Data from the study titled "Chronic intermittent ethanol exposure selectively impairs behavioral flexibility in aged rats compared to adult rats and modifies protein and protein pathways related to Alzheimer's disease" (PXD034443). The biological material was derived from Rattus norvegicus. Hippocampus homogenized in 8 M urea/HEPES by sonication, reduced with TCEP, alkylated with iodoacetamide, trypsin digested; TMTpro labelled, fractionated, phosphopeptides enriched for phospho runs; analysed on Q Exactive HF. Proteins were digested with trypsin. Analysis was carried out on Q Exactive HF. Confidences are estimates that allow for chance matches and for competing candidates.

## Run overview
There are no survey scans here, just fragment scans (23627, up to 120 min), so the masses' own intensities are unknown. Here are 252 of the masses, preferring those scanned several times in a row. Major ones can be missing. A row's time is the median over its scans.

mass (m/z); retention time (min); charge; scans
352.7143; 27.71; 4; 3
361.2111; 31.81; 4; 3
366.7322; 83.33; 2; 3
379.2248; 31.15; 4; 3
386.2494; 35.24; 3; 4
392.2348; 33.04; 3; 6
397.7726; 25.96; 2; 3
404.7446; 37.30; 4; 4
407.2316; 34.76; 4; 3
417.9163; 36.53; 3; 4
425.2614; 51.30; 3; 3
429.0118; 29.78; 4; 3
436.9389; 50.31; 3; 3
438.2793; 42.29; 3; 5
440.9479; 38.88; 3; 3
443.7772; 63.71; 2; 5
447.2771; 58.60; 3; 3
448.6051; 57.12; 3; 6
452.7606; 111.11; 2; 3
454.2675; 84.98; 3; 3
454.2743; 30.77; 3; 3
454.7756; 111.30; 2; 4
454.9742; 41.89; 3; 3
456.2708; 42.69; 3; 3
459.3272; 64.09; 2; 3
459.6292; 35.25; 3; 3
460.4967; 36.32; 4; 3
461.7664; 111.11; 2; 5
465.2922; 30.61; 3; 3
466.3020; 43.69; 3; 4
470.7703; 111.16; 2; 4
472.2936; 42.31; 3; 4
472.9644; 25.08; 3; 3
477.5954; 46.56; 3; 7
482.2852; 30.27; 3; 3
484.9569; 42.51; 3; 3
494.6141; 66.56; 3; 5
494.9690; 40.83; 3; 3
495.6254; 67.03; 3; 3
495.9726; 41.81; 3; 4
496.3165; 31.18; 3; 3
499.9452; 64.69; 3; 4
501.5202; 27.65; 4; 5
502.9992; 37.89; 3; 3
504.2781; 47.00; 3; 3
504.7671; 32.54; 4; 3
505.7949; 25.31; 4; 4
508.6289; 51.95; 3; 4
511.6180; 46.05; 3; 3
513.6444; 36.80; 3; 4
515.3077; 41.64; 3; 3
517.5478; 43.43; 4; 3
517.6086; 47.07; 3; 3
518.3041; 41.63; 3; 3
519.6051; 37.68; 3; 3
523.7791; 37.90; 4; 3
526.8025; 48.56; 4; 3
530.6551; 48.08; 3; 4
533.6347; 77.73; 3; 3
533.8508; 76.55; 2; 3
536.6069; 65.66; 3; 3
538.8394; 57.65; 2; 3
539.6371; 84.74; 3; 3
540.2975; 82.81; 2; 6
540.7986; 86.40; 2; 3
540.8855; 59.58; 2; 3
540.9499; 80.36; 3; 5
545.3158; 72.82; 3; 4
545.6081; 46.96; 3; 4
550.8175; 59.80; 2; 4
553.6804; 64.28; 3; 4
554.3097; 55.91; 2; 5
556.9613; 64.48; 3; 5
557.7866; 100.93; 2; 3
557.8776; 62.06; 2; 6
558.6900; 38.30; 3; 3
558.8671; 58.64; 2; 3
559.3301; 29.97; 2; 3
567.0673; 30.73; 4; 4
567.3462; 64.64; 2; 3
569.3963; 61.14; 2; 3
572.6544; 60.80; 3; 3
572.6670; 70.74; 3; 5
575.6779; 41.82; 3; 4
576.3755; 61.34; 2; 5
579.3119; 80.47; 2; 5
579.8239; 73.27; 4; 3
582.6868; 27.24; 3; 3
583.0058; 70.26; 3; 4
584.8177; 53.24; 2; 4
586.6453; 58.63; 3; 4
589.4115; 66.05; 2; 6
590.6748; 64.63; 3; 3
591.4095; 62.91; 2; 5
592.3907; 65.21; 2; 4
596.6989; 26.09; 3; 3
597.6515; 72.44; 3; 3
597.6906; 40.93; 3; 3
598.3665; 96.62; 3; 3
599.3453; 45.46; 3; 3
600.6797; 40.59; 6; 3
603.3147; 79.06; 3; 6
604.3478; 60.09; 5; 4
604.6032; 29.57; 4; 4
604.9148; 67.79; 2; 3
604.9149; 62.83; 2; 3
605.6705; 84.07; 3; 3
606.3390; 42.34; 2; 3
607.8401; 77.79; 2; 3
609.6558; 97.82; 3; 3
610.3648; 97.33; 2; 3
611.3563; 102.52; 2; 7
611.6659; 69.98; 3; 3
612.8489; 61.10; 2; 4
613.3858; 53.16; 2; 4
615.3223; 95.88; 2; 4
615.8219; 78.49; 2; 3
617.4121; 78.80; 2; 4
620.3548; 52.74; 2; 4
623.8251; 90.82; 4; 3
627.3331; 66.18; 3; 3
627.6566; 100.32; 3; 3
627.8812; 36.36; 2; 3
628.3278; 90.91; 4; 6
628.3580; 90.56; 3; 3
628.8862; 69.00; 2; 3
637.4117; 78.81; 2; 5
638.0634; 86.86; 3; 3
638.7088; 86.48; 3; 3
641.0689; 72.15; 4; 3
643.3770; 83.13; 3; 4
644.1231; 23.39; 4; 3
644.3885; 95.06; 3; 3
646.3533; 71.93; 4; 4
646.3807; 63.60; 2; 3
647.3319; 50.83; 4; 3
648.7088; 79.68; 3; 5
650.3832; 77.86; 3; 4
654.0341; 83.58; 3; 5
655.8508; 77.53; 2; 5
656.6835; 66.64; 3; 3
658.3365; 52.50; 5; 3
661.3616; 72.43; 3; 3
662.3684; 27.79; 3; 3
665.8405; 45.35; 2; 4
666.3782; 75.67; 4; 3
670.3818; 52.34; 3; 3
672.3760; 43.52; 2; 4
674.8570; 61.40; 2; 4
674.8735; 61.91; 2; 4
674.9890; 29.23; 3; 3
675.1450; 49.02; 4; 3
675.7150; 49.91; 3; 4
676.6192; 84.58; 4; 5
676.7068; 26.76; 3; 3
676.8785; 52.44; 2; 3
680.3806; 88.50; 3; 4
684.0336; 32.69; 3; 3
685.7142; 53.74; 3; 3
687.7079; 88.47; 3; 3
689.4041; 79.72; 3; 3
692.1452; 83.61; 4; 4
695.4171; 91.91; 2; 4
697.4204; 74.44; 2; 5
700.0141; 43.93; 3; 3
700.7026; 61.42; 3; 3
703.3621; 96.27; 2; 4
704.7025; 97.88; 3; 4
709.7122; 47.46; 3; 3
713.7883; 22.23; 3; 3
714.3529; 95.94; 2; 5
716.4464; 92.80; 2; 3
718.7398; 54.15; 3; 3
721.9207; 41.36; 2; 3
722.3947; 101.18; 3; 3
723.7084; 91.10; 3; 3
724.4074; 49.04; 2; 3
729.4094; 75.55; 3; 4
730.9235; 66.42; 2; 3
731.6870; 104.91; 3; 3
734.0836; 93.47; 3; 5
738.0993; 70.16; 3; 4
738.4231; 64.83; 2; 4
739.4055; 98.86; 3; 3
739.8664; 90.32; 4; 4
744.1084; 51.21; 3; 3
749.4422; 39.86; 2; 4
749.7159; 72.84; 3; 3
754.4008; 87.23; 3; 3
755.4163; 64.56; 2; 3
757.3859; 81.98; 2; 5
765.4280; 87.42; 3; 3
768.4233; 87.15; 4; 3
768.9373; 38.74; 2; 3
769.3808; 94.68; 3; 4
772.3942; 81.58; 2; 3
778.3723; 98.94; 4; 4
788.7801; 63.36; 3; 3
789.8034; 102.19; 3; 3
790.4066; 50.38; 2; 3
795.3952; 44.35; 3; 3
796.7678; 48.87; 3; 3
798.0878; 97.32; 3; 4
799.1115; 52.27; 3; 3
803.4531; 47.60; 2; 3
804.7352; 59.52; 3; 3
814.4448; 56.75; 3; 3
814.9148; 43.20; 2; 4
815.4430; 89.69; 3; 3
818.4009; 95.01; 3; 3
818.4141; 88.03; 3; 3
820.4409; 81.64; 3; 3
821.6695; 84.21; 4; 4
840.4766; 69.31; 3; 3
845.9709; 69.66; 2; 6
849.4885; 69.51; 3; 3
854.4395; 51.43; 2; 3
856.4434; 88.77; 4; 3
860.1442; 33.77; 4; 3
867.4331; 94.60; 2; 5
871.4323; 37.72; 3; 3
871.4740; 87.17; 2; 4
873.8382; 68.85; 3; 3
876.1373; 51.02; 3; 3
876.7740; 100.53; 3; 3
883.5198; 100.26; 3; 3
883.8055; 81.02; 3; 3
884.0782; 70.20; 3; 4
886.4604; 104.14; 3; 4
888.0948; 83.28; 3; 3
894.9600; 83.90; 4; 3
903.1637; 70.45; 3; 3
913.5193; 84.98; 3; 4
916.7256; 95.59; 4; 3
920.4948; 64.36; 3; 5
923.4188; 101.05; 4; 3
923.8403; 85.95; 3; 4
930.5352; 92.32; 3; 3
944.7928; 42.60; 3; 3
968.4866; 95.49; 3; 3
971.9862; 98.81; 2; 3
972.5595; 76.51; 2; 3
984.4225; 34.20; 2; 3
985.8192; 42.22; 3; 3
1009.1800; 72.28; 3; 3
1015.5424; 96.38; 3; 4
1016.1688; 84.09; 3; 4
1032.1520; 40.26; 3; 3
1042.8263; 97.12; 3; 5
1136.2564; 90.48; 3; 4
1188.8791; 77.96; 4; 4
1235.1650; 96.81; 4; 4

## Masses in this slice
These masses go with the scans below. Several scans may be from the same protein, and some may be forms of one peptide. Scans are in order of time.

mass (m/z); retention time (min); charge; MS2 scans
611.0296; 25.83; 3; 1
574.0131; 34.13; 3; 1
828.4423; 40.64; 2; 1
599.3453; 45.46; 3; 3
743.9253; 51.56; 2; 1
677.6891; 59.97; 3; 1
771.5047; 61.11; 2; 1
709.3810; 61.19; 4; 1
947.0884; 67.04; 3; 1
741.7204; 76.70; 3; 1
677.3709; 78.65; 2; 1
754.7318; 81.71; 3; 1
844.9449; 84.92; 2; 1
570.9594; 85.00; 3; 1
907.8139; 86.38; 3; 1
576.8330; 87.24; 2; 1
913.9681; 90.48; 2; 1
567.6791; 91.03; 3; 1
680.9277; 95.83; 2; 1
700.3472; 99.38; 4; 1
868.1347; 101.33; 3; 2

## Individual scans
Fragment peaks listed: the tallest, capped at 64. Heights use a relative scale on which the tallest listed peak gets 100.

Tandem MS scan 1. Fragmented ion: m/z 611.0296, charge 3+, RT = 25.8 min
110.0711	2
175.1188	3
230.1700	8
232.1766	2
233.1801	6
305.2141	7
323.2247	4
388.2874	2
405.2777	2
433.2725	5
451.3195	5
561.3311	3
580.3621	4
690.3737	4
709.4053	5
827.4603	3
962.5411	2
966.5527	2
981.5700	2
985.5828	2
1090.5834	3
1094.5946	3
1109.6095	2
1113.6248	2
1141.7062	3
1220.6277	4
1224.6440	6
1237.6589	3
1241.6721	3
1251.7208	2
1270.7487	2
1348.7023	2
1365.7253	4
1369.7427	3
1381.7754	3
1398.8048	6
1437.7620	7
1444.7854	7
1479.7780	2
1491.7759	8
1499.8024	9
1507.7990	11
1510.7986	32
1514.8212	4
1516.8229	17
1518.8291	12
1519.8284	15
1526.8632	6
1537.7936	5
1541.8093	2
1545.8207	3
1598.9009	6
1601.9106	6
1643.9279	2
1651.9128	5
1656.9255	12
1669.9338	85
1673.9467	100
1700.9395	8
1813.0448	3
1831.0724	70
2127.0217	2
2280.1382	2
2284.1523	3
Putative peptide: (tmtpro)-QQEK(tmtpro)EEK(tmtpro)
Estimated probability: 90%
Not ruled out: nothing close
Protein: Proteasome activator complex subunit 1 (Psme1, Q63797)
Ion assignments: whole tag at 305.2141; a1 at 405.2777; b1 at 433.2725; y1 at 451.3195; b2 at 561.3311; y2 at 580.3621; b3 at 690.3737; y3 at 709.4053; y4 at 1141.7062; b5 at 1251.7208; y5 at 1270.7487; y6-NH3 at 1381.7754; y6 at 1398.8048; prec at 1831.0724

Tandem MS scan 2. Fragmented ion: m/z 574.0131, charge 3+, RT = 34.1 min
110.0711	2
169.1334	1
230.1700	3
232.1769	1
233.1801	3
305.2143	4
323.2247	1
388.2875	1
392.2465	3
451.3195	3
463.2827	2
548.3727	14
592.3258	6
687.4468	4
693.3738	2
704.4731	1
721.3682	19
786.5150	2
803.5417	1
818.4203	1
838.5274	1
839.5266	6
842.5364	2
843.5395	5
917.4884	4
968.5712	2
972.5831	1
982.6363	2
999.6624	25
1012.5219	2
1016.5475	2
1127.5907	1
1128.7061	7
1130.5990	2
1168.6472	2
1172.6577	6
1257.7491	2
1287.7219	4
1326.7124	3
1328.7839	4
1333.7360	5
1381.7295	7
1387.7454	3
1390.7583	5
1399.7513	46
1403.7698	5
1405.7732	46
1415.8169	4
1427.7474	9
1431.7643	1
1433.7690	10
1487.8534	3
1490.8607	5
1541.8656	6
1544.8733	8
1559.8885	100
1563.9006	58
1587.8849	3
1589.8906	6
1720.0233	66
Putative peptide: (tmtpro)-SAEEPVVRPK(tmtpro)
Estimated probability: 99%
Not ruled out: nothing close
Protein: RING-type E3 ubiquitin transferase (Pja1, A0A8I6AEG5)
Ion assignments: whole tag at 305.2143; b1 at 392.2465; y1 at 451.3195; b2 at 463.2827; y2 at 548.3727; b3 at 592.3258; y3-NH3 at 687.4468; a4 at 693.3738; y3 at 704.4731; b4 at 721.3682; y4-NH3 at 786.5150; y4 at 803.5417; b5 at 818.4203; b6 at 917.4884; y6-NH3 at 982.6363; y6 at 999.6624; y7 at 1128.7061; b8 at 1172.6577; y8 at 1257.7491; y9 at 1328.7839; prec at 1720.0233

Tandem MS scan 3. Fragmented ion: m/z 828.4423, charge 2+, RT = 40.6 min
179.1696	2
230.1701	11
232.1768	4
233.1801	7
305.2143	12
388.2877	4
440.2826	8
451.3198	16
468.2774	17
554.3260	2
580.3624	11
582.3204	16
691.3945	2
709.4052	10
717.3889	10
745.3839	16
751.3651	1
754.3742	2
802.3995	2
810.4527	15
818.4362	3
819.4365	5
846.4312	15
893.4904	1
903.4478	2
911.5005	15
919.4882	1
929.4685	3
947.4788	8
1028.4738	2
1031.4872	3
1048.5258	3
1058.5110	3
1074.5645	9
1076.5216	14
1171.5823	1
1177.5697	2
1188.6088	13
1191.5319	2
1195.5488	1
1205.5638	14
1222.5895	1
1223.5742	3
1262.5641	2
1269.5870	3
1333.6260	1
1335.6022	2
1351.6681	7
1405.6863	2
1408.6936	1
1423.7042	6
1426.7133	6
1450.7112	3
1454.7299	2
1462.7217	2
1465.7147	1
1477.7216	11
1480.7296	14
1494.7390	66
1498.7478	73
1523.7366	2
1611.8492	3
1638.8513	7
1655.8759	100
Putative peptide: (tmtpro)-YNYTTEEK(tmtpro)
Estimated probability: 99%
Not ruled out: nothing close
Protein: Cytoplasmic FMR1-interacting protein (Cyfip1, A0ABK0LKV3)
Ion assignments: whole tag at 305.2143; a1 at 440.2826; y1 at 451.3198; b1 at 468.2774; a2 at 554.3260; y2 at 580.3624; b2 at 582.3204; y3-H2O at 691.3945; y3 at 709.4052; a3 at 717.3889; b3 at 745.3839; y4 at 810.4527; a4 at 818.4362; prec-H2O^2 at 819.4365; b4 at 846.4312; y5-H2O at 893.4904; y5 at 911.5005; a5 at 919.4882; b5-H2O at 929.4685; b5 at 947.4788; a6 at 1048.5258; b6-H2O at 1058.5110; y6 at 1074.5645; b6 at 1076.5216; y7-NH3 at 1171.5823; a7 at 1177.5697; y7 at 1188.6088; b7 at 1205.5638; prec at 1655.8759

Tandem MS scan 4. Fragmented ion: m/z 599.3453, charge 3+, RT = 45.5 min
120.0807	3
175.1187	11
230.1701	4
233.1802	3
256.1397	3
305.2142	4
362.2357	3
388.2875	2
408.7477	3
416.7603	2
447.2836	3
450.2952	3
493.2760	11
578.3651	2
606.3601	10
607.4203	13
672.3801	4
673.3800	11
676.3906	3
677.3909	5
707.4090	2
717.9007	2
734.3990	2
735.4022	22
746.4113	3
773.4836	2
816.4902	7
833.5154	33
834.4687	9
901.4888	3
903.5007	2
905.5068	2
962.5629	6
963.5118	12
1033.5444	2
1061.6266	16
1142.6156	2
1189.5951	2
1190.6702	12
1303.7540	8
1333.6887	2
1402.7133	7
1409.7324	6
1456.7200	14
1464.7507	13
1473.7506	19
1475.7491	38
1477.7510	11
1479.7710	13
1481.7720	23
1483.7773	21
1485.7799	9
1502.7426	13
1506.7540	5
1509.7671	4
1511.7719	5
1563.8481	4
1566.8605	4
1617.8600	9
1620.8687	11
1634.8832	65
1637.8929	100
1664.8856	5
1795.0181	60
Putative peptide: (tmtpro)-GMIEVEPEK(tmtpro)R
Estimated probability: 99%
Not ruled out: nothing close
Protein: Serine/threonine-protein kinase BRSK1 (Brsk1, B2DD29)
Ion assignments: y1 at 175.1187; whole tag at 305.2142; b1 at 362.2357; y4-NH3^2 at 408.7477; b2 at 493.2760; a3 at 578.3651; b3 at 606.3601; y2 at 607.4203; a4 at 707.4090; y9^2 at 717.9007; b4 at 735.4022; y4-NH3 at 816.4902; y4 at 833.5154; b5 at 834.4687; y5 at 962.5629; b6 at 963.5118; y6 at 1061.6266; y7 at 1190.6702; y8 at 1303.7540

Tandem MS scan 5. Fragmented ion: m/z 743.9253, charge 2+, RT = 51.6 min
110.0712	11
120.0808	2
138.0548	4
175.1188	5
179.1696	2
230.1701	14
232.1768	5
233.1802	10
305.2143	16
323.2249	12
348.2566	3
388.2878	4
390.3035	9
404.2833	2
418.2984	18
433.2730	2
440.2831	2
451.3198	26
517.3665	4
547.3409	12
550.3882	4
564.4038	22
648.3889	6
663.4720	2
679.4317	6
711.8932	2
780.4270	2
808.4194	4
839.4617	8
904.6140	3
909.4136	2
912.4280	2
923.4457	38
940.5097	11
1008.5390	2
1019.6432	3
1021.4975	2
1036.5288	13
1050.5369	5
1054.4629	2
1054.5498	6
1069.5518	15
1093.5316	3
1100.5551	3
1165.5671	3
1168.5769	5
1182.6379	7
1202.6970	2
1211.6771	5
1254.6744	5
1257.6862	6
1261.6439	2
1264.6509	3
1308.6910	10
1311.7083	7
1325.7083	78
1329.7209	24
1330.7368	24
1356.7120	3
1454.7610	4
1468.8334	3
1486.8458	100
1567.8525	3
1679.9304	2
Putative peptide: (tmtpro)-IETC(cam)DIK(tmtpro)
Estimated probability: 99%
Not ruled out: nothing close
Protein: Lipoyl amidotransferase LIPT1, mitochondrial (Lipt1, A0A8I5ZRJ8)
Ion assignments: whole tag at 305.2143; a1 at 390.3035; b1 at 418.2984; y1 at 451.3198; b2 at 547.3409; y2 at 564.4038; b3 at 648.3889; y3 at 679.4317; a4 at 780.4270; b4 at 808.4194; y4 at 839.4617; b5 at 923.4457; y5 at 940.5097; a6 at 1008.5390; b6 at 1036.5288; y6 at 1069.5518; prec at 1486.8458

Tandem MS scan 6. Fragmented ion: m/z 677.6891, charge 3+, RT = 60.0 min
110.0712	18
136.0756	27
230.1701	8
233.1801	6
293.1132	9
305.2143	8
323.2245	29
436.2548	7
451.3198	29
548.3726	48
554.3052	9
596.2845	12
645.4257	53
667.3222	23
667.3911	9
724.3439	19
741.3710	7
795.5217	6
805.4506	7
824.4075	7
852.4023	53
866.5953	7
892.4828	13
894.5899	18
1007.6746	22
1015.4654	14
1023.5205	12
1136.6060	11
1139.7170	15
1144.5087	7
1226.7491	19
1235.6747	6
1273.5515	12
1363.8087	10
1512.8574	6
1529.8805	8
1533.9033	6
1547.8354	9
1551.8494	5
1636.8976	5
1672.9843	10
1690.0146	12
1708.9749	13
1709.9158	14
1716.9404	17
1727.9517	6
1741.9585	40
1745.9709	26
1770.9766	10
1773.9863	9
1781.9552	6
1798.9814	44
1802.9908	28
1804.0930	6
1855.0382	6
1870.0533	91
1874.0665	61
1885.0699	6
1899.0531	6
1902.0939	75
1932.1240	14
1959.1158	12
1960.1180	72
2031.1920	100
Putative peptide: (tmtpro)-MC(cam)AGQYEELPPK(tmtpro)
Estimated probability: 99%
Not ruled out: nothing close
Protein: Metabotropic glycine receptor (Gpr158, D4A6L0)
Ion assignments: Imm-Y at 136.0756; whole tag at 305.2143; b1 at 436.2548; y1 at 451.3198; y2 at 548.3726; b2 at 596.2845; y3 at 645.4257; b3 at 667.3222; b4 at 724.3439; a5 at 824.4075; b5 at 852.4023; b6 at 1015.4654; b7 at 1144.5087; b8 at 1273.5515

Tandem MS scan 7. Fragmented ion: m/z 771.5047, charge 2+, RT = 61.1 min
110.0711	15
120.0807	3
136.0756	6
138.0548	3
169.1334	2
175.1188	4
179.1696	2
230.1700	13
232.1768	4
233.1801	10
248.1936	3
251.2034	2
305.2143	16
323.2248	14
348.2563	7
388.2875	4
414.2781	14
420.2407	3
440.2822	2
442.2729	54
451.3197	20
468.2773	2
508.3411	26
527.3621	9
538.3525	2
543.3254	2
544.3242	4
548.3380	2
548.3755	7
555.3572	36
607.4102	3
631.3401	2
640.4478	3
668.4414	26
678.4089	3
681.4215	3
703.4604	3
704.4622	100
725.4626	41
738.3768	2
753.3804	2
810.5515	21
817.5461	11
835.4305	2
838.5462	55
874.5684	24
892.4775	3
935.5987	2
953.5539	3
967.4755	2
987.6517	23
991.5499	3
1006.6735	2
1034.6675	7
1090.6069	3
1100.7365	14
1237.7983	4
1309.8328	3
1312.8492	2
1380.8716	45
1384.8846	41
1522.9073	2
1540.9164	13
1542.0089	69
Putative peptide: (tmtpro)-HILGLPVGK(tmtpro)
Estimated probability: 99%
Not ruled out: nothing close
Protein: NADH-cytochrome b5 reductase 1 (Cyb5r1, Q5EB81)
Ion assignments: Imm-H at 110.0711; whole tag at 305.2143; a1 at 414.2781; b1 at 442.2729; y1 at 451.3197; y2 at 508.3411; a2 at 527.3621; b2 at 555.3572; y3 at 607.4102; a3 at 640.4478; b3 at 668.4414; y4 at 704.4622; b4 at 725.4626; a5 at 810.5515; y5 at 817.5461; b5 at 838.5462; y6 at 874.5684; b6 at 935.5987; y7 at 987.6517; a7 at 1006.6735; b7 at 1034.6675; y8 at 1100.7365; prec at 1542.0089

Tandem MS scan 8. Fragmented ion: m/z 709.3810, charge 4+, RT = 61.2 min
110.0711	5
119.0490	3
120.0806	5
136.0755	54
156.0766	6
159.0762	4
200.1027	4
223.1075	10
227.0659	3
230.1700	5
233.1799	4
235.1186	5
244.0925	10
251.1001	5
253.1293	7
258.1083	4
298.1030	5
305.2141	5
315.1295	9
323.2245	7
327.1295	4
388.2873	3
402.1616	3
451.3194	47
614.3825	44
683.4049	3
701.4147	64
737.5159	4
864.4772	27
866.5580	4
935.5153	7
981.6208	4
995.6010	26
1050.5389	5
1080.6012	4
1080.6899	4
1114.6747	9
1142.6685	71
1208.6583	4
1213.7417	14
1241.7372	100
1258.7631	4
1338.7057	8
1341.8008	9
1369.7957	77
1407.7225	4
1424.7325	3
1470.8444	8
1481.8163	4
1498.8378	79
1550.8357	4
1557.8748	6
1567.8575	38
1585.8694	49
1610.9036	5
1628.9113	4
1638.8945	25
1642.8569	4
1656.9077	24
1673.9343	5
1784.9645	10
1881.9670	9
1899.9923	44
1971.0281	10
Putative peptide: (tmtpro)-K(tmtpro)EEFVQESAQDAYSYK(tmtpro)
Estimated probability: 99%
Not ruled out: nothing close
Protein: Vesicular glutamate transporter 2 (Slc17a6, Q9JI12)
Ion assignments: Imm-F at 120.0806; Imm-Y at 136.0755; int SA at 159.0762; int AQ at 200.1027; int YS-CO at 223.1075; int QD at 244.0925; int YS at 251.1001; int QE at 258.1083; whole tag at 305.2141; int AQD at 315.1295; int SAQD at 402.1616; y1 at 451.3194; y2 at 614.3825; y3-H2O at 683.4049; y3 at 701.4147; b1 at 737.5159; y4 at 864.4772; b2 at 866.5580; y5 at 935.5153; b3 at 995.6010; y6 at 1050.5389; a4 at 1114.6747; b4 at 1142.6685; a5 at 1213.7417; b5 at 1241.7372; a6 at 1341.8008; b6 at 1369.7957; a7 at 1470.8444; b7-NH3 at 1481.8163; b7 at 1498.8378; a8 at 1557.8748; b8-H2O at 1567.8575; b8 at 1585.8694; a9 at 1628.9113; b9-H2O at 1638.8945; b9 at 1656.9077; b10 at 1784.9645; b11-H2O at 1881.9670; b11 at 1899.9923; b12 at 1971.0281

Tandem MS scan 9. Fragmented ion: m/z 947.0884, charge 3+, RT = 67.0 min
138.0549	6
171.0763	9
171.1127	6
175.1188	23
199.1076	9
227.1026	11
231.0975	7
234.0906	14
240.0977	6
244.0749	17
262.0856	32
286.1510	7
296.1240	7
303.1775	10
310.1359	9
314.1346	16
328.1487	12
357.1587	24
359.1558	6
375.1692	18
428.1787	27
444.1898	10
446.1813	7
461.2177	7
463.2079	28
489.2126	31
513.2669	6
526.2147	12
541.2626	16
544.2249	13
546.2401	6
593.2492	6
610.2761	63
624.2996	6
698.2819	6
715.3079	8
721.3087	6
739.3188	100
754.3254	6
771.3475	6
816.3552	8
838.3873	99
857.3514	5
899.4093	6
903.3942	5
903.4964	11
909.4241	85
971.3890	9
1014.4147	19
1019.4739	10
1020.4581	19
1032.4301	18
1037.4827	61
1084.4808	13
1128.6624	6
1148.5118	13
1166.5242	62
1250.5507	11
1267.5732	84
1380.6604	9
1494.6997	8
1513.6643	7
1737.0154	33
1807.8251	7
Putative peptide: C(cam)TLNPETSEPTDNLTEQAVEFC(cam)QR
Estimated probability: 99%
Not ruled out: nothing close
Protein: Long-chain-fatty-acid--CoA ligase ACSBG1 (Acsbg1, Q924N5)
Ion assignments: int AV at 171.1127; y1 at 175.1188; int PT at 199.1076; int PE at 227.1026; int ET at 231.0975; a2 at 234.0906; b2-H2O at 244.0749; b2 at 262.0856; y2-NH3 at 286.1510; int SEP-H2O at 296.1240; y2 at 303.1775; int SEP at 314.1346; int PET at 328.1487; b3-H2O at 357.1587; int TEQ at 359.1558; b3 at 375.1692; int PTDN at 428.1787; y3-NH3 at 446.1813; a4 at 461.2177; y3 at 463.2079; b4 at 489.2126; int PTDNL at 541.2626; int PETSE at 544.2249; y4-NH3 at 593.2492; y4 at 610.2761; b6-NH3 at 698.2819; b6 at 715.3079; y5-H2O at 721.3087; y5 at 739.3188; b7 at 816.3552; y6 at 838.3873; b8 at 903.3942; y7 at 909.4241; b9-H2O at 1014.4147; y8-H2O at 1019.4739; y8-NH3 at 1020.4581; b9 at 1032.4301; y8 at 1037.4827; y9-H2O at 1148.5118; y9 at 1166.5242; y10-NH3 at 1250.5507; y10 at 1267.5732; y11 at 1380.6604; y12 at 1494.6997; y15 at 1807.8251

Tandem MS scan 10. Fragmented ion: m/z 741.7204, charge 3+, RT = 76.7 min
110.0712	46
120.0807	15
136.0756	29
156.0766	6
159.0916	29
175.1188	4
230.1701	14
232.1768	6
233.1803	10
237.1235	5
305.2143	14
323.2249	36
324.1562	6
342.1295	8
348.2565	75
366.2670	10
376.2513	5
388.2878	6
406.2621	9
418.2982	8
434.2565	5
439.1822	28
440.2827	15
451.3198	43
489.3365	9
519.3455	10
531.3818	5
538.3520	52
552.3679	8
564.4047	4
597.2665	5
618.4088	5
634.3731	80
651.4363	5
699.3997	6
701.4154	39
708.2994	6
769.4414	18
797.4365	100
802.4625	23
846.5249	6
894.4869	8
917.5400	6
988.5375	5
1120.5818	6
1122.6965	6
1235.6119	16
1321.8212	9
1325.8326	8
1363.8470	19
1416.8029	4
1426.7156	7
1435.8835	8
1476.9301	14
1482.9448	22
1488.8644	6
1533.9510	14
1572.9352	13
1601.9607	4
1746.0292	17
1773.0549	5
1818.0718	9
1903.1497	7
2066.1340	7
Putative peptide: (tmtpro)-TLDYPPEDWTYSK(tmtpro)
Estimated probability: 99%
Not ruled out: nothing close
Protein: NADH-cytochrome b5 reductase 1 (Cyb5r1, Q5EB81)
Ion assignments: Imm-Y at 136.0756; Imm-W at 159.0916; whole tag at 305.2143; int PPE at 324.1562; int PED at 342.1295; b1 at 406.2621; int PPED at 439.1822; y1 at 451.3198; b2 at 519.3455; y2 at 538.3520; b3 at 634.3731; y3 at 701.4154; a4 at 769.4414; b4 at 797.4365; y4 at 802.4625; b5 at 894.4869; y5 at 988.5375; b7 at 1120.5818; b8 at 1235.6119; y9 at 1426.7156

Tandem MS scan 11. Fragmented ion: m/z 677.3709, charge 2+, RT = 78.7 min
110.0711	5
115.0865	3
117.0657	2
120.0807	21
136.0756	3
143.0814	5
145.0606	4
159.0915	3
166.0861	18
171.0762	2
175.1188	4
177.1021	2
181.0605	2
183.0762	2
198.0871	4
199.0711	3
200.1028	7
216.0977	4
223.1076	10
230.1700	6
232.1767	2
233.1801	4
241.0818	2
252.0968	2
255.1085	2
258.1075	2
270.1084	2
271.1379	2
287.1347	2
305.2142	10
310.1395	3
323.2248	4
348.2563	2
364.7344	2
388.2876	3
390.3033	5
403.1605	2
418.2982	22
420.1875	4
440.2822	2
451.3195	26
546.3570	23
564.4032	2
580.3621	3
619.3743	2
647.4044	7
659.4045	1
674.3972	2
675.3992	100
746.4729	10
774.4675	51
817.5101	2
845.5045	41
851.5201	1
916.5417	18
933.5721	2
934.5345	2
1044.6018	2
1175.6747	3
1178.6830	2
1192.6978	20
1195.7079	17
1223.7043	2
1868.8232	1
Putative peptide: (tmtpro)-IQEVAAQSGF
Estimated probability: 99%
Not ruled out: nothing close
Protein: Long-chain-fatty-acid--CoA ligase ACSBG1 (Acsbg1, Q924N5)
Ion assignments: int AA-CO at 115.0865; int SG-CO at 117.0657; Imm-F at 120.0807; int AA at 143.0814; int SG at 145.0606; y1 at 166.0861; int QS-H2O at 198.0871; int AQ at 200.1028; int QS at 216.0977; y2 at 223.1076; int QE at 258.1075; int AAQ at 271.1379; int AQS at 287.1347; whole tag at 305.2142; y3 at 310.1395; a1 at 390.3033; b1 at 418.2982; y4-H2O at 420.1875; b2 at 546.3570; a3 at 647.4044; b3 at 675.3992; a4 at 746.4729; b4 at 774.4675; a5 at 817.5101; b5 at 845.5045; b6 at 916.5417; b7 at 1044.6018

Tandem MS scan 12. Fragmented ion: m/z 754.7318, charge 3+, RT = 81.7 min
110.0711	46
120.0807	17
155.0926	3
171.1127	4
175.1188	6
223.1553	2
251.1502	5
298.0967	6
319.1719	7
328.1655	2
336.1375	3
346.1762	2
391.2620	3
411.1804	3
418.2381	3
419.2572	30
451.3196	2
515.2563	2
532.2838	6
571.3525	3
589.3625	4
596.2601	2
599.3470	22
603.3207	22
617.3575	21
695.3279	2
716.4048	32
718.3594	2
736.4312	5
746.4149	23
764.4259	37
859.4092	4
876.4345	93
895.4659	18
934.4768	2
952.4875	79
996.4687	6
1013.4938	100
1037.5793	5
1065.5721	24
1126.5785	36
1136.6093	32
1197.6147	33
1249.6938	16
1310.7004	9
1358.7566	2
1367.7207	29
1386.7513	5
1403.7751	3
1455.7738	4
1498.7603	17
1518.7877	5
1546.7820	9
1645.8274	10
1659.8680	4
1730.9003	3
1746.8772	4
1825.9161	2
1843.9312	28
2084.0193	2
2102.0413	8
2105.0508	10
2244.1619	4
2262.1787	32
Putative peptide: (tmtpro)-NPTFMGLALHC(cam)IANVGSR
Estimated probability: 99%
Not ruled out: nothing close
Protein: AP-2 complex subunit alpha-2 (Ap2a2, P18484)
Ion assignments: Imm-H at 110.0711; Imm-F at 120.0807; int GL at 171.1127; y1 at 175.1188; int LH-CO at 223.1553; int LH at 251.1502; int HC(cam) at 298.0967; y3 at 319.1719; int PTF-H2O at 328.1655; int FMG at 336.1375; int PTF at 346.1762; a1 at 391.2620; int LHC(cam) at 411.1804; y4 at 418.2381; b1 at 419.2572; y5-NH3 at 515.2563; y5 at 532.2838; a3 at 589.3625; b3-H2O at 599.3470; y6 at 603.3207; b3 at 617.3575; y7 at 716.4048; a4 at 736.4312; b4-H2O at 746.4149; b4 at 764.4259; y8-NH3 at 859.4092; y8 at 876.4345; b5 at 895.4659; b6-H2O at 934.4768; b6 at 952.4875; y9-NH3 at 996.4687; y9 at 1013.4938; a7 at 1037.5793; b7 at 1065.5721; y10 at 1126.5785; b8 at 1136.6093; y11 at 1197.6147; b9 at 1249.6938; y12 at 1310.7004; a10 at 1358.7566; y13 at 1367.7207; b10 at 1386.7513; y14 at 1498.7603; a11 at 1518.7877; b11 at 1546.7820; y15 at 1645.8274; b12 at 1659.8680; b13 at 1730.9003; y16 at 1746.8772; y17-H2O at 1825.9161; y17 at 1843.9312; prec at 2262.1787

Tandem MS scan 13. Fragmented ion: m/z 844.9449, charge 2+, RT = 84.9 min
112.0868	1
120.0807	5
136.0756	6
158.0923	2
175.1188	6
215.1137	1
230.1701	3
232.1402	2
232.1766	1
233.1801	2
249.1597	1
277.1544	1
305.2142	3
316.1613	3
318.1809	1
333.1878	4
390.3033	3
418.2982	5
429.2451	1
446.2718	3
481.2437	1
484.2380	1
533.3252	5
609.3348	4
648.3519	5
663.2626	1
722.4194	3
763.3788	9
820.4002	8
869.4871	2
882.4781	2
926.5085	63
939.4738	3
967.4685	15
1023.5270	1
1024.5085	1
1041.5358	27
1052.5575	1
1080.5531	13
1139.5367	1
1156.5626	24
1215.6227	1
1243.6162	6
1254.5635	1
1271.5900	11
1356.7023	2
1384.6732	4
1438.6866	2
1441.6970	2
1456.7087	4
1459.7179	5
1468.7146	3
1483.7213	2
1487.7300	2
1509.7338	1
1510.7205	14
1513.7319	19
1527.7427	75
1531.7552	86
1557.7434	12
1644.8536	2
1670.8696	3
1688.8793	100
Putative peptide: (tmtpro)-LDDDGFLYITGR
Estimated probability: 99%
Not ruled out: nothing close
Protein: Long-chain-fatty-acid--CoA ligase ACSBG1 (Acsbg1, Q924N5)
Ion assignments: Imm-R-NH3 at 112.0868; Imm-F at 120.0807; Imm-Y at 136.0756; y1-NH3 at 158.0923; y1 at 175.1188; y2-NH3 at 215.1137; y2 at 232.1402; int LY-CO at 249.1597; int LY at 277.1544; whole tag at 305.2142; y3-NH3 at 316.1613; int GFL at 318.1809; y3 at 333.1878; a1 at 390.3033; b1 at 418.2982; y4-NH3 at 429.2451; y4 at 446.2718; int GFLY at 481.2437; b2 at 533.3252; y5 at 609.3348; b3 at 648.3519; y6 at 722.4194; b4 at 763.3788; b5 at 820.4002; y7 at 869.4871; y8 at 926.5085; a6 at 939.4738; b6 at 967.4685; y9-H2O at 1023.5270; y9-NH3 at 1024.5085; y9 at 1041.5358; a7 at 1052.5575; b7 at 1080.5531; y10-NH3 at 1139.5367; y10 at 1156.5626; a8 at 1215.6227; b8 at 1243.6162; y11-NH3 at 1254.5635; y11 at 1271.5900; b9 at 1356.7023; prec at 1688.8793

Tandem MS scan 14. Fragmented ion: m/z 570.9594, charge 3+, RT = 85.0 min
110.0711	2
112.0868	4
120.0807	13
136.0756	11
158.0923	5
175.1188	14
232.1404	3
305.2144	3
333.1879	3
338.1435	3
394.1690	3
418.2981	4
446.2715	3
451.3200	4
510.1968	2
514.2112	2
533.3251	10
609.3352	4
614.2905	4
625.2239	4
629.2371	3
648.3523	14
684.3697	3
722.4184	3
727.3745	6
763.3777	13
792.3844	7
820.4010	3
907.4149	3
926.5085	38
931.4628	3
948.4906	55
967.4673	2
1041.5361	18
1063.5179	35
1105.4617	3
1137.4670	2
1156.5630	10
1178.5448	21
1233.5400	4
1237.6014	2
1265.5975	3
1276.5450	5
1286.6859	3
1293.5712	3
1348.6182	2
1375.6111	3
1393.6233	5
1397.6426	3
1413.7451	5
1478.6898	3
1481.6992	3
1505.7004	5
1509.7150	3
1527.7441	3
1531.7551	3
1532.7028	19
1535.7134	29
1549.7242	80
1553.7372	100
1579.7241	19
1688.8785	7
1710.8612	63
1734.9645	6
Putative peptide: none found

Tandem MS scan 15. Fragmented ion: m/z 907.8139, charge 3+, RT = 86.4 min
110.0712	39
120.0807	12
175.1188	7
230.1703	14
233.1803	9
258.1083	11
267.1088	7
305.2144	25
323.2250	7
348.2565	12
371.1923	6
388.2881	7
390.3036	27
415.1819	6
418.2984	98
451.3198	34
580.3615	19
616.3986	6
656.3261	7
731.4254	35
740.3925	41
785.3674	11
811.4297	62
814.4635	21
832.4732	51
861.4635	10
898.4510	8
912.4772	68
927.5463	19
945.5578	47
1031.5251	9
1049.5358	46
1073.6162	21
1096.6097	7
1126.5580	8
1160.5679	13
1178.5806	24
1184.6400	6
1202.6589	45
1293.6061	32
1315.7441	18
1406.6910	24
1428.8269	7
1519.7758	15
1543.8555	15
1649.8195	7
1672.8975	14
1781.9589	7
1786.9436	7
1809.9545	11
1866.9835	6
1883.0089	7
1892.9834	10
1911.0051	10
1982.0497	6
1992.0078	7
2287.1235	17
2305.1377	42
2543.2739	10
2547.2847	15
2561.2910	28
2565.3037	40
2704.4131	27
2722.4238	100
Putative peptide: (tmtpro)-LPTDTLQELLDEHTAC(cam)EK(tmtpro)
Estimated probability: 99%
Not ruled out: nothing close
Protein: Guanylate binding protein family member 6 (Abcg3, A0A8I6A0D0)
Ion assignments: Imm-H at 110.0712; int QE at 258.1083; int EH at 267.1088; whole tag at 305.2144; int LQE at 371.1923; a1 at 390.3036; int PTDT at 415.1819; b1 at 418.2984; y1 at 451.3198; y2 at 580.3615; b3 at 616.3986; int PTDTLQ at 656.3261; b4 at 731.4254; y3 at 740.3925; y4 at 811.4297; b5-H2O at 814.4635; b5 at 832.4732; y5 at 912.4772; b6-H2O at 927.5463; b6 at 945.5578; y6-H2O at 1031.5251; y6 at 1049.5358; b7 at 1073.6162; y7-H2O at 1160.5679; y7 at 1178.5806; b8-H2O at 1184.6400; b8 at 1202.6589; y8 at 1293.6061; b9 at 1315.7441; y9 at 1406.6910; b10 at 1428.8269; y10 at 1519.7758; b11 at 1543.8555; b12 at 1672.8975; a13 at 1781.9589; b13 at 1809.9545; a14 at 1883.0089; b14-H2O at 1892.9834; b14 at 1911.0051; b15 at 1982.0497; y17-NH3 at 2287.1235

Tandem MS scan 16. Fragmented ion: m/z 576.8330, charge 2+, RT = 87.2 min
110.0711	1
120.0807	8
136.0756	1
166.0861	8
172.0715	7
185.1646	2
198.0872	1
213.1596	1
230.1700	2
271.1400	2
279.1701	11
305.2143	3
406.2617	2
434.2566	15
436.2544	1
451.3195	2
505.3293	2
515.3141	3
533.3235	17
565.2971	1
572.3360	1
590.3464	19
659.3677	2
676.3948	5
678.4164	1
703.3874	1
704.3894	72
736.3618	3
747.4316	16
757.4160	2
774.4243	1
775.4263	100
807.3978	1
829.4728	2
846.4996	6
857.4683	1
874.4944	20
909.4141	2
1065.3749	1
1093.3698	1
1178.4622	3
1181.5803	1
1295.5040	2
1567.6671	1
Putative peptide: (tmtpro)-EVGNAVLF
Estimated probability: 99%
Not ruled out: nothing close
Protein: Cytoplasmic FMR1-interacting protein (Cyfip1, A0ABK0LKV3)
Ion assignments: Imm-F at 120.0807; y1 at 166.0861; int GN at 172.0715; int VL-CO at 185.1646; int VL at 213.1596; int VGN at 271.1400; y2 at 279.1701; whole tag at 305.2143; a1 at 406.2617; b1 at 434.2566; a2 at 505.3293; b2-H2O at 515.3141; b2 at 533.3235; b3-H2O at 572.3360; b3 at 590.3464; a4 at 676.3948; b4 at 704.3894; a5 at 747.4316; b5-H2O at 757.4160; b5 at 775.4263; a6 at 846.4996; b6-NH3 at 857.4683; b6 at 874.4944

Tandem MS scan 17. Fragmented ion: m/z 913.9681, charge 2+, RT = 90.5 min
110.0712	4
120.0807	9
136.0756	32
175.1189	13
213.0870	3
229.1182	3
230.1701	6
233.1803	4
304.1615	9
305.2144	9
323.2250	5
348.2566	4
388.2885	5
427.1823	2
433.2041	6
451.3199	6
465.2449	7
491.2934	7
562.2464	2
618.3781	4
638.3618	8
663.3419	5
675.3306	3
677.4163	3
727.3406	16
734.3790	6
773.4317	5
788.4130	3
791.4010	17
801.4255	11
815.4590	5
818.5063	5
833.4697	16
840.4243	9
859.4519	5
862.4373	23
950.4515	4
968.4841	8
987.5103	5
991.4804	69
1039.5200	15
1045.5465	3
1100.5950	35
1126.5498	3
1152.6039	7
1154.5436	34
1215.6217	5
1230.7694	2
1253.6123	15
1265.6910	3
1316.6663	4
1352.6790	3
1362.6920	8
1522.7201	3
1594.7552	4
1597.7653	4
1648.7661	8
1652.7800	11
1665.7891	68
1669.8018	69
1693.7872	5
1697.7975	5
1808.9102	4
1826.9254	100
Putative peptide: (tmtpro)-C(cam)FDLQALLEEER
Estimated probability: 99%
Not ruled out: nothing close
Protein: Sarcolemmal membrane-associated protein (Slmap, A0A8I5ZPF2)
Ion assignments: Imm-F at 120.0807; y1 at 175.1189; y2 at 304.1615; whole tag at 305.2144; y3 at 433.2041; b1 at 465.2449; y4 at 562.2464; y5 at 675.3306; b3 at 727.3406; y6 at 788.4130; b4 at 840.4243; y7 at 859.4519; b5 at 968.4841; y8 at 987.5103; b6 at 1039.5200; y9 at 1100.5950; b7 at 1152.6039; y10 at 1215.6217; b8 at 1265.6910; y11 at 1362.6920; prec at 1826.9254

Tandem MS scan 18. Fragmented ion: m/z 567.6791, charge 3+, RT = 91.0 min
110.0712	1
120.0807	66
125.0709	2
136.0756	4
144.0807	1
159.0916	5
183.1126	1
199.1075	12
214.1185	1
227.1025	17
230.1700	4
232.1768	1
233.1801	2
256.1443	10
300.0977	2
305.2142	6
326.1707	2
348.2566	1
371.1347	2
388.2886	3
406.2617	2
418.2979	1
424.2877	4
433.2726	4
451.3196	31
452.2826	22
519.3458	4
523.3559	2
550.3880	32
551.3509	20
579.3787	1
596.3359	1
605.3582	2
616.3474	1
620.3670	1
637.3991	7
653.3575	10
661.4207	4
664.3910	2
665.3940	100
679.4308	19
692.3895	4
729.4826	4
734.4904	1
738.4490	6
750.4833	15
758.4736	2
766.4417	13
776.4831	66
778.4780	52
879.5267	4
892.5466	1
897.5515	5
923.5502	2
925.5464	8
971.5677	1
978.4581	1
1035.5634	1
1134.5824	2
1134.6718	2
Putative peptide: (tmtpro)-FVNLFPEVK(tmtpro)
Estimated probability: 99%
Not ruled out: nothing close
Protein: AP-2 complex subunit alpha-2 (Ap2a2, P18484)
Ion assignments: Imm-F at 120.0807; int PE-CO at 199.1075; int VN at 214.1185; int PE at 227.1025; whole tag at 305.2142; int PEV at 326.1707; a1 at 424.2877; y1 at 451.3196; b1 at 452.2826; a2 at 523.3559; y2 at 550.3880; b2 at 551.3509; a3 at 637.3991; y3-H2O at 661.4207; b3 at 665.3940; y3 at 679.4308; a4 at 750.4833; y4-H2O at 758.4736; y4 at 776.4831; b4 at 778.4780; a5 at 897.5515; y5 at 923.5502; b5 at 925.5464

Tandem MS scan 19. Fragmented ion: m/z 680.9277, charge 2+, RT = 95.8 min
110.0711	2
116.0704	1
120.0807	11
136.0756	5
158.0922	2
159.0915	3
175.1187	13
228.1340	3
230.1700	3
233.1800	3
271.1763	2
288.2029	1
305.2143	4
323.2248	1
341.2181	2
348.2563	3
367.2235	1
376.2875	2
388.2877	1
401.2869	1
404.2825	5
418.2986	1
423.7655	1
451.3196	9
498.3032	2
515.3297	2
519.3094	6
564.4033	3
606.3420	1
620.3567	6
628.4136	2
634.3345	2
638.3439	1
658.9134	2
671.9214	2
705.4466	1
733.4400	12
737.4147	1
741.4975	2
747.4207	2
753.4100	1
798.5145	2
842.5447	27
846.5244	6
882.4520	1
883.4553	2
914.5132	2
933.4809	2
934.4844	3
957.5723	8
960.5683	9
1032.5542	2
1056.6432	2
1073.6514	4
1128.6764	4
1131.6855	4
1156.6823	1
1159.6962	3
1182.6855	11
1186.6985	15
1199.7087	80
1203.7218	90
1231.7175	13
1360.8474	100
Putative peptide: (tmtpro)-VDTILNLIR
Estimated probability: 99%
Not ruled out: nothing close
Protein: AP-2 complex subunit alpha-2 (Ap2a2, P18484)
Ion assignments: y1-NH3 at 158.0922; y1 at 175.1187; y2-NH3 at 271.1763; y2 at 288.2029; whole tag at 305.2143; int ILN at 341.2181; a1 at 376.2875; y3 at 401.2869; b1 at 404.2825; y4-NH3 at 498.3032; y4 at 515.3297; b2 at 519.3094; b3 at 620.3567; y5 at 628.4136; prec-H2O^2 at 671.9214; a4 at 705.4466; b4 at 733.4400; y6 at 741.4975; y7 at 842.5447; b5 at 846.5244; y8 at 957.5723; b6 at 960.5683; b7 at 1073.6514; prec at 1360.8474

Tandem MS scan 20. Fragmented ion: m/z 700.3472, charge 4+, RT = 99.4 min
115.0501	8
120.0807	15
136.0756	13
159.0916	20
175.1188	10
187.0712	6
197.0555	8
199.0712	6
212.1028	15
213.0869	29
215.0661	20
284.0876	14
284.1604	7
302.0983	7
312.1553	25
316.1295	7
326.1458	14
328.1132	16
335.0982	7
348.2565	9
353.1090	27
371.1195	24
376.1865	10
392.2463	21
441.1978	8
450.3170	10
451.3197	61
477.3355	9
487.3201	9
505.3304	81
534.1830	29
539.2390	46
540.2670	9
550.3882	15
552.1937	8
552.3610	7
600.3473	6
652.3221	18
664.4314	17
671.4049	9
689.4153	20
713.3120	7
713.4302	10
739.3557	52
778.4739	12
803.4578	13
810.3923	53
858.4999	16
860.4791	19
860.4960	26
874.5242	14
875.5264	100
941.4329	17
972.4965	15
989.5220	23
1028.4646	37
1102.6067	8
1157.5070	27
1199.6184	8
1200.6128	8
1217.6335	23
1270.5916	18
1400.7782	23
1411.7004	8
Putative peptide: (tmtpro)-SLPSNGELDPDVLESMASLGC(cam)FR
Estimated probability: 99%
Not ruled out: nothing close
Protein: Serine/threonine-protein kinase BRSK1 (Brsk1, B2DD29)
Ion assignments: Imm-F at 120.0807; y1 at 175.1188; int GE at 187.0712; int DP at 213.0869; int PDV at 312.1553; int DPD at 328.1132; b1 at 392.2463; int LDPD at 441.1978; a2 at 477.3355; b2-H2O at 487.3201; b2 at 505.3304; y4 at 539.2390; y5 at 652.3221; b4-H2O at 671.4049; b4 at 689.4153; y6 at 739.3557; b5 at 803.4578; y7 at 810.3923; b6 at 860.4791; y8 at 941.4329; b7-NH3 at 972.4965; b7 at 989.5220; y9 at 1028.4646; b8 at 1102.6067; y10 at 1157.5070; b9-H2O at 1199.6184; b9-NH3 at 1200.6128; b9 at 1217.6335; y11 at 1270.5916; b11-H2O at 1411.7004

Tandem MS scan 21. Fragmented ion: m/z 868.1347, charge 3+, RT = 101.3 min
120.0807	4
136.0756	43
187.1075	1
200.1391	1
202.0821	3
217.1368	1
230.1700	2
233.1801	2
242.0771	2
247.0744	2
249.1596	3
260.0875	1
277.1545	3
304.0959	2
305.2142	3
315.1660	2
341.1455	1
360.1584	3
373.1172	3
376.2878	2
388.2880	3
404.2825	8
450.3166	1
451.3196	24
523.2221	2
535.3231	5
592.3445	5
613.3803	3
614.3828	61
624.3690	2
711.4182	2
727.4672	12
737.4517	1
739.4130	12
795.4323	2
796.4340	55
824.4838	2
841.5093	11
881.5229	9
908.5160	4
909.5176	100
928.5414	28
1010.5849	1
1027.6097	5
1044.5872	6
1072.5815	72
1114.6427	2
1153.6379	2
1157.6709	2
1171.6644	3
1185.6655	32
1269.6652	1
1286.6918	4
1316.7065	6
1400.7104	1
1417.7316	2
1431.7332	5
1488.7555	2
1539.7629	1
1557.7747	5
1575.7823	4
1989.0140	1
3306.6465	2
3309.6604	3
Putative peptide: (tmtpro)-VMGFGLYLMDGSVSNIYK(tmtpro)
Estimated probability: 99%
Not ruled out: nothing close
Protein: Cytoplasmic FMR1-interacting protein (Cyfip1, A0ABK0LKV3)
Ion assignments: Imm-F at 120.0807; Imm-Y at 136.0756; int SV at 187.1075; int SN at 202.0821; int DGS-H2O at 242.0771; int MD at 247.0744; int LY-CO at 249.1596; int DGS at 260.0875; int LY at 277.1545; int MDG at 304.0959; whole tag at 305.2142; int SNI at 315.1660; int LMD at 360.1584; a1 at 376.2878; b1 at 404.2825; y1 at 451.3196; int YLMD at 523.2221; b2 at 535.3231; b3 at 592.3445; y2 at 614.3828; a4 at 711.4182; y3 at 727.4672; b4 at 739.4130; b5 at 796.4340; y4-NH3 at 824.4838; y4 at 841.5093; a6 at 881.5229; b6 at 909.5176; y5 at 928.5414; y6-NH3 at 1010.5849; y6 at 1027.6097; a7 at 1044.5872; b7 at 1072.5815; y7 at 1114.6427; a8 at 1157.6709; y8 at 1171.6644; b8 at 1185.6655; y9-NH3 at 1269.6652; y9 at 1286.6918; b9 at 1316.7065; y10-NH3 at 1400.7104; y10 at 1417.7316; b10 at 1431.7332; b11 at 1488.7555; b12-H2O at 1557.7747; b12 at 1575.7823; b16 at 1989.0140

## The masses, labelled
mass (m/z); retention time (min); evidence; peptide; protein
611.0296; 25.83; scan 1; (tmtpro)-QQEK(tmtpro)EEK(tmtpro); Psme1
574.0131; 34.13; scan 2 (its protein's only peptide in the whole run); (tmtpro)-SAEEPVVRPK(tmtpro); Pja1 (rests on one peptide)
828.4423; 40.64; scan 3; (tmtpro)-YNYTTEEK(tmtpro); Cyfip1
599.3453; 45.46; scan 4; (tmtpro)-GMIEVEPEK(tmtpro)R; Brsk1
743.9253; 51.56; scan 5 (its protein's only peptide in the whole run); (tmtpro)-IETC(cam)DIK(tmtpro); Lipt1 (rests on one peptide)
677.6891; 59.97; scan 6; (tmtpro)-MC(cam)AGQYEELPPK(tmtpro); Gpr158
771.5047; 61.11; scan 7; (tmtpro)-HILGLPVGK(tmtpro); Cyb5r1
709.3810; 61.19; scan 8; (tmtpro)-K(tmtpro)EEFVQESAQDAYSYK(tmtpro); Slc17a6
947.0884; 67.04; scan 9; C(cam)TLNPETSEPTDNLTEQAVEFC(cam)QR; Acsbg1
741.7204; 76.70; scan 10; (tmtpro)-TLDYPPEDWTYSK(tmtpro); Cyb5r1
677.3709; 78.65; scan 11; (tmtpro)-IQEVAAQSGF; Acsbg1
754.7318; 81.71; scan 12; (tmtpro)-NPTFMGLALHC(cam)IANVGSR; Ap2a2
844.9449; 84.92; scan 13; (tmtpro)-LDDDGFLYITGR; Acsbg1
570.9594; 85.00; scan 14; not assigned; -
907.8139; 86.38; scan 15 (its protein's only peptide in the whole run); (tmtpro)-LPTDTLQELLDEHTAC(cam)EK(tmtpro); Abcg3 (rests on one peptide)
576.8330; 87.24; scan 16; (tmtpro)-EVGNAVLF; Cyfip1
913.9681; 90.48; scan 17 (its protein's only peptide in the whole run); (tmtpro)-C(cam)FDLQALLEEER; Slmap (rests on one peptide)
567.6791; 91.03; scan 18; (tmtpro)-FVNLFPEVK(tmtpro); Ap2a2
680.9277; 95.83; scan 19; (tmtpro)-VDTILNLIR; Ap2a2
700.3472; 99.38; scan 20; (tmtpro)-SLPSNGELDPDVLESMASLGC(cam)FR; Brsk1
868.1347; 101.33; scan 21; (tmtpro)-VMGFGLYLMDGSVSNIYK(tmtpro); Cyfip1

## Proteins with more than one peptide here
- Scans 3, 16 and 21: 3 peptides of Cytoplasmic FMR1-interacting protein (Cyfip1, A0ABK0LKV3). These scans cover residues 273-290, 448-455 and 1006-1013 of its 1260 residues.
- Scans 4 and 20: 2 peptides of Serine/threonine-protein kinase BRSK1 (Brsk1, B2DD29). These scans cover residues 264-273 and 308-330 of its 778 residues.
- Scans 7 and 10: 2 peptides of NADH-cytochrome b5 reductase 1 (Cyb5r1, Q5EB81). These scans cover residues 73-81 and 242-254 of its 305 residues.
- Scans 9, 11 and 13: 3 peptides of Long-chain-fatty-acid--CoA ligase ACSBG1 (Acsbg1, Q924N5). These scans cover residues 383-392, 551-562 and 612-635 of its 721 residues.
- Scans 12, 18 and 19: 3 peptides of AP-2 complex subunit alpha-2 (Ap2a2, P18484). These scans cover residues 124-141, 442-450 and 547-555 of its 938 residues.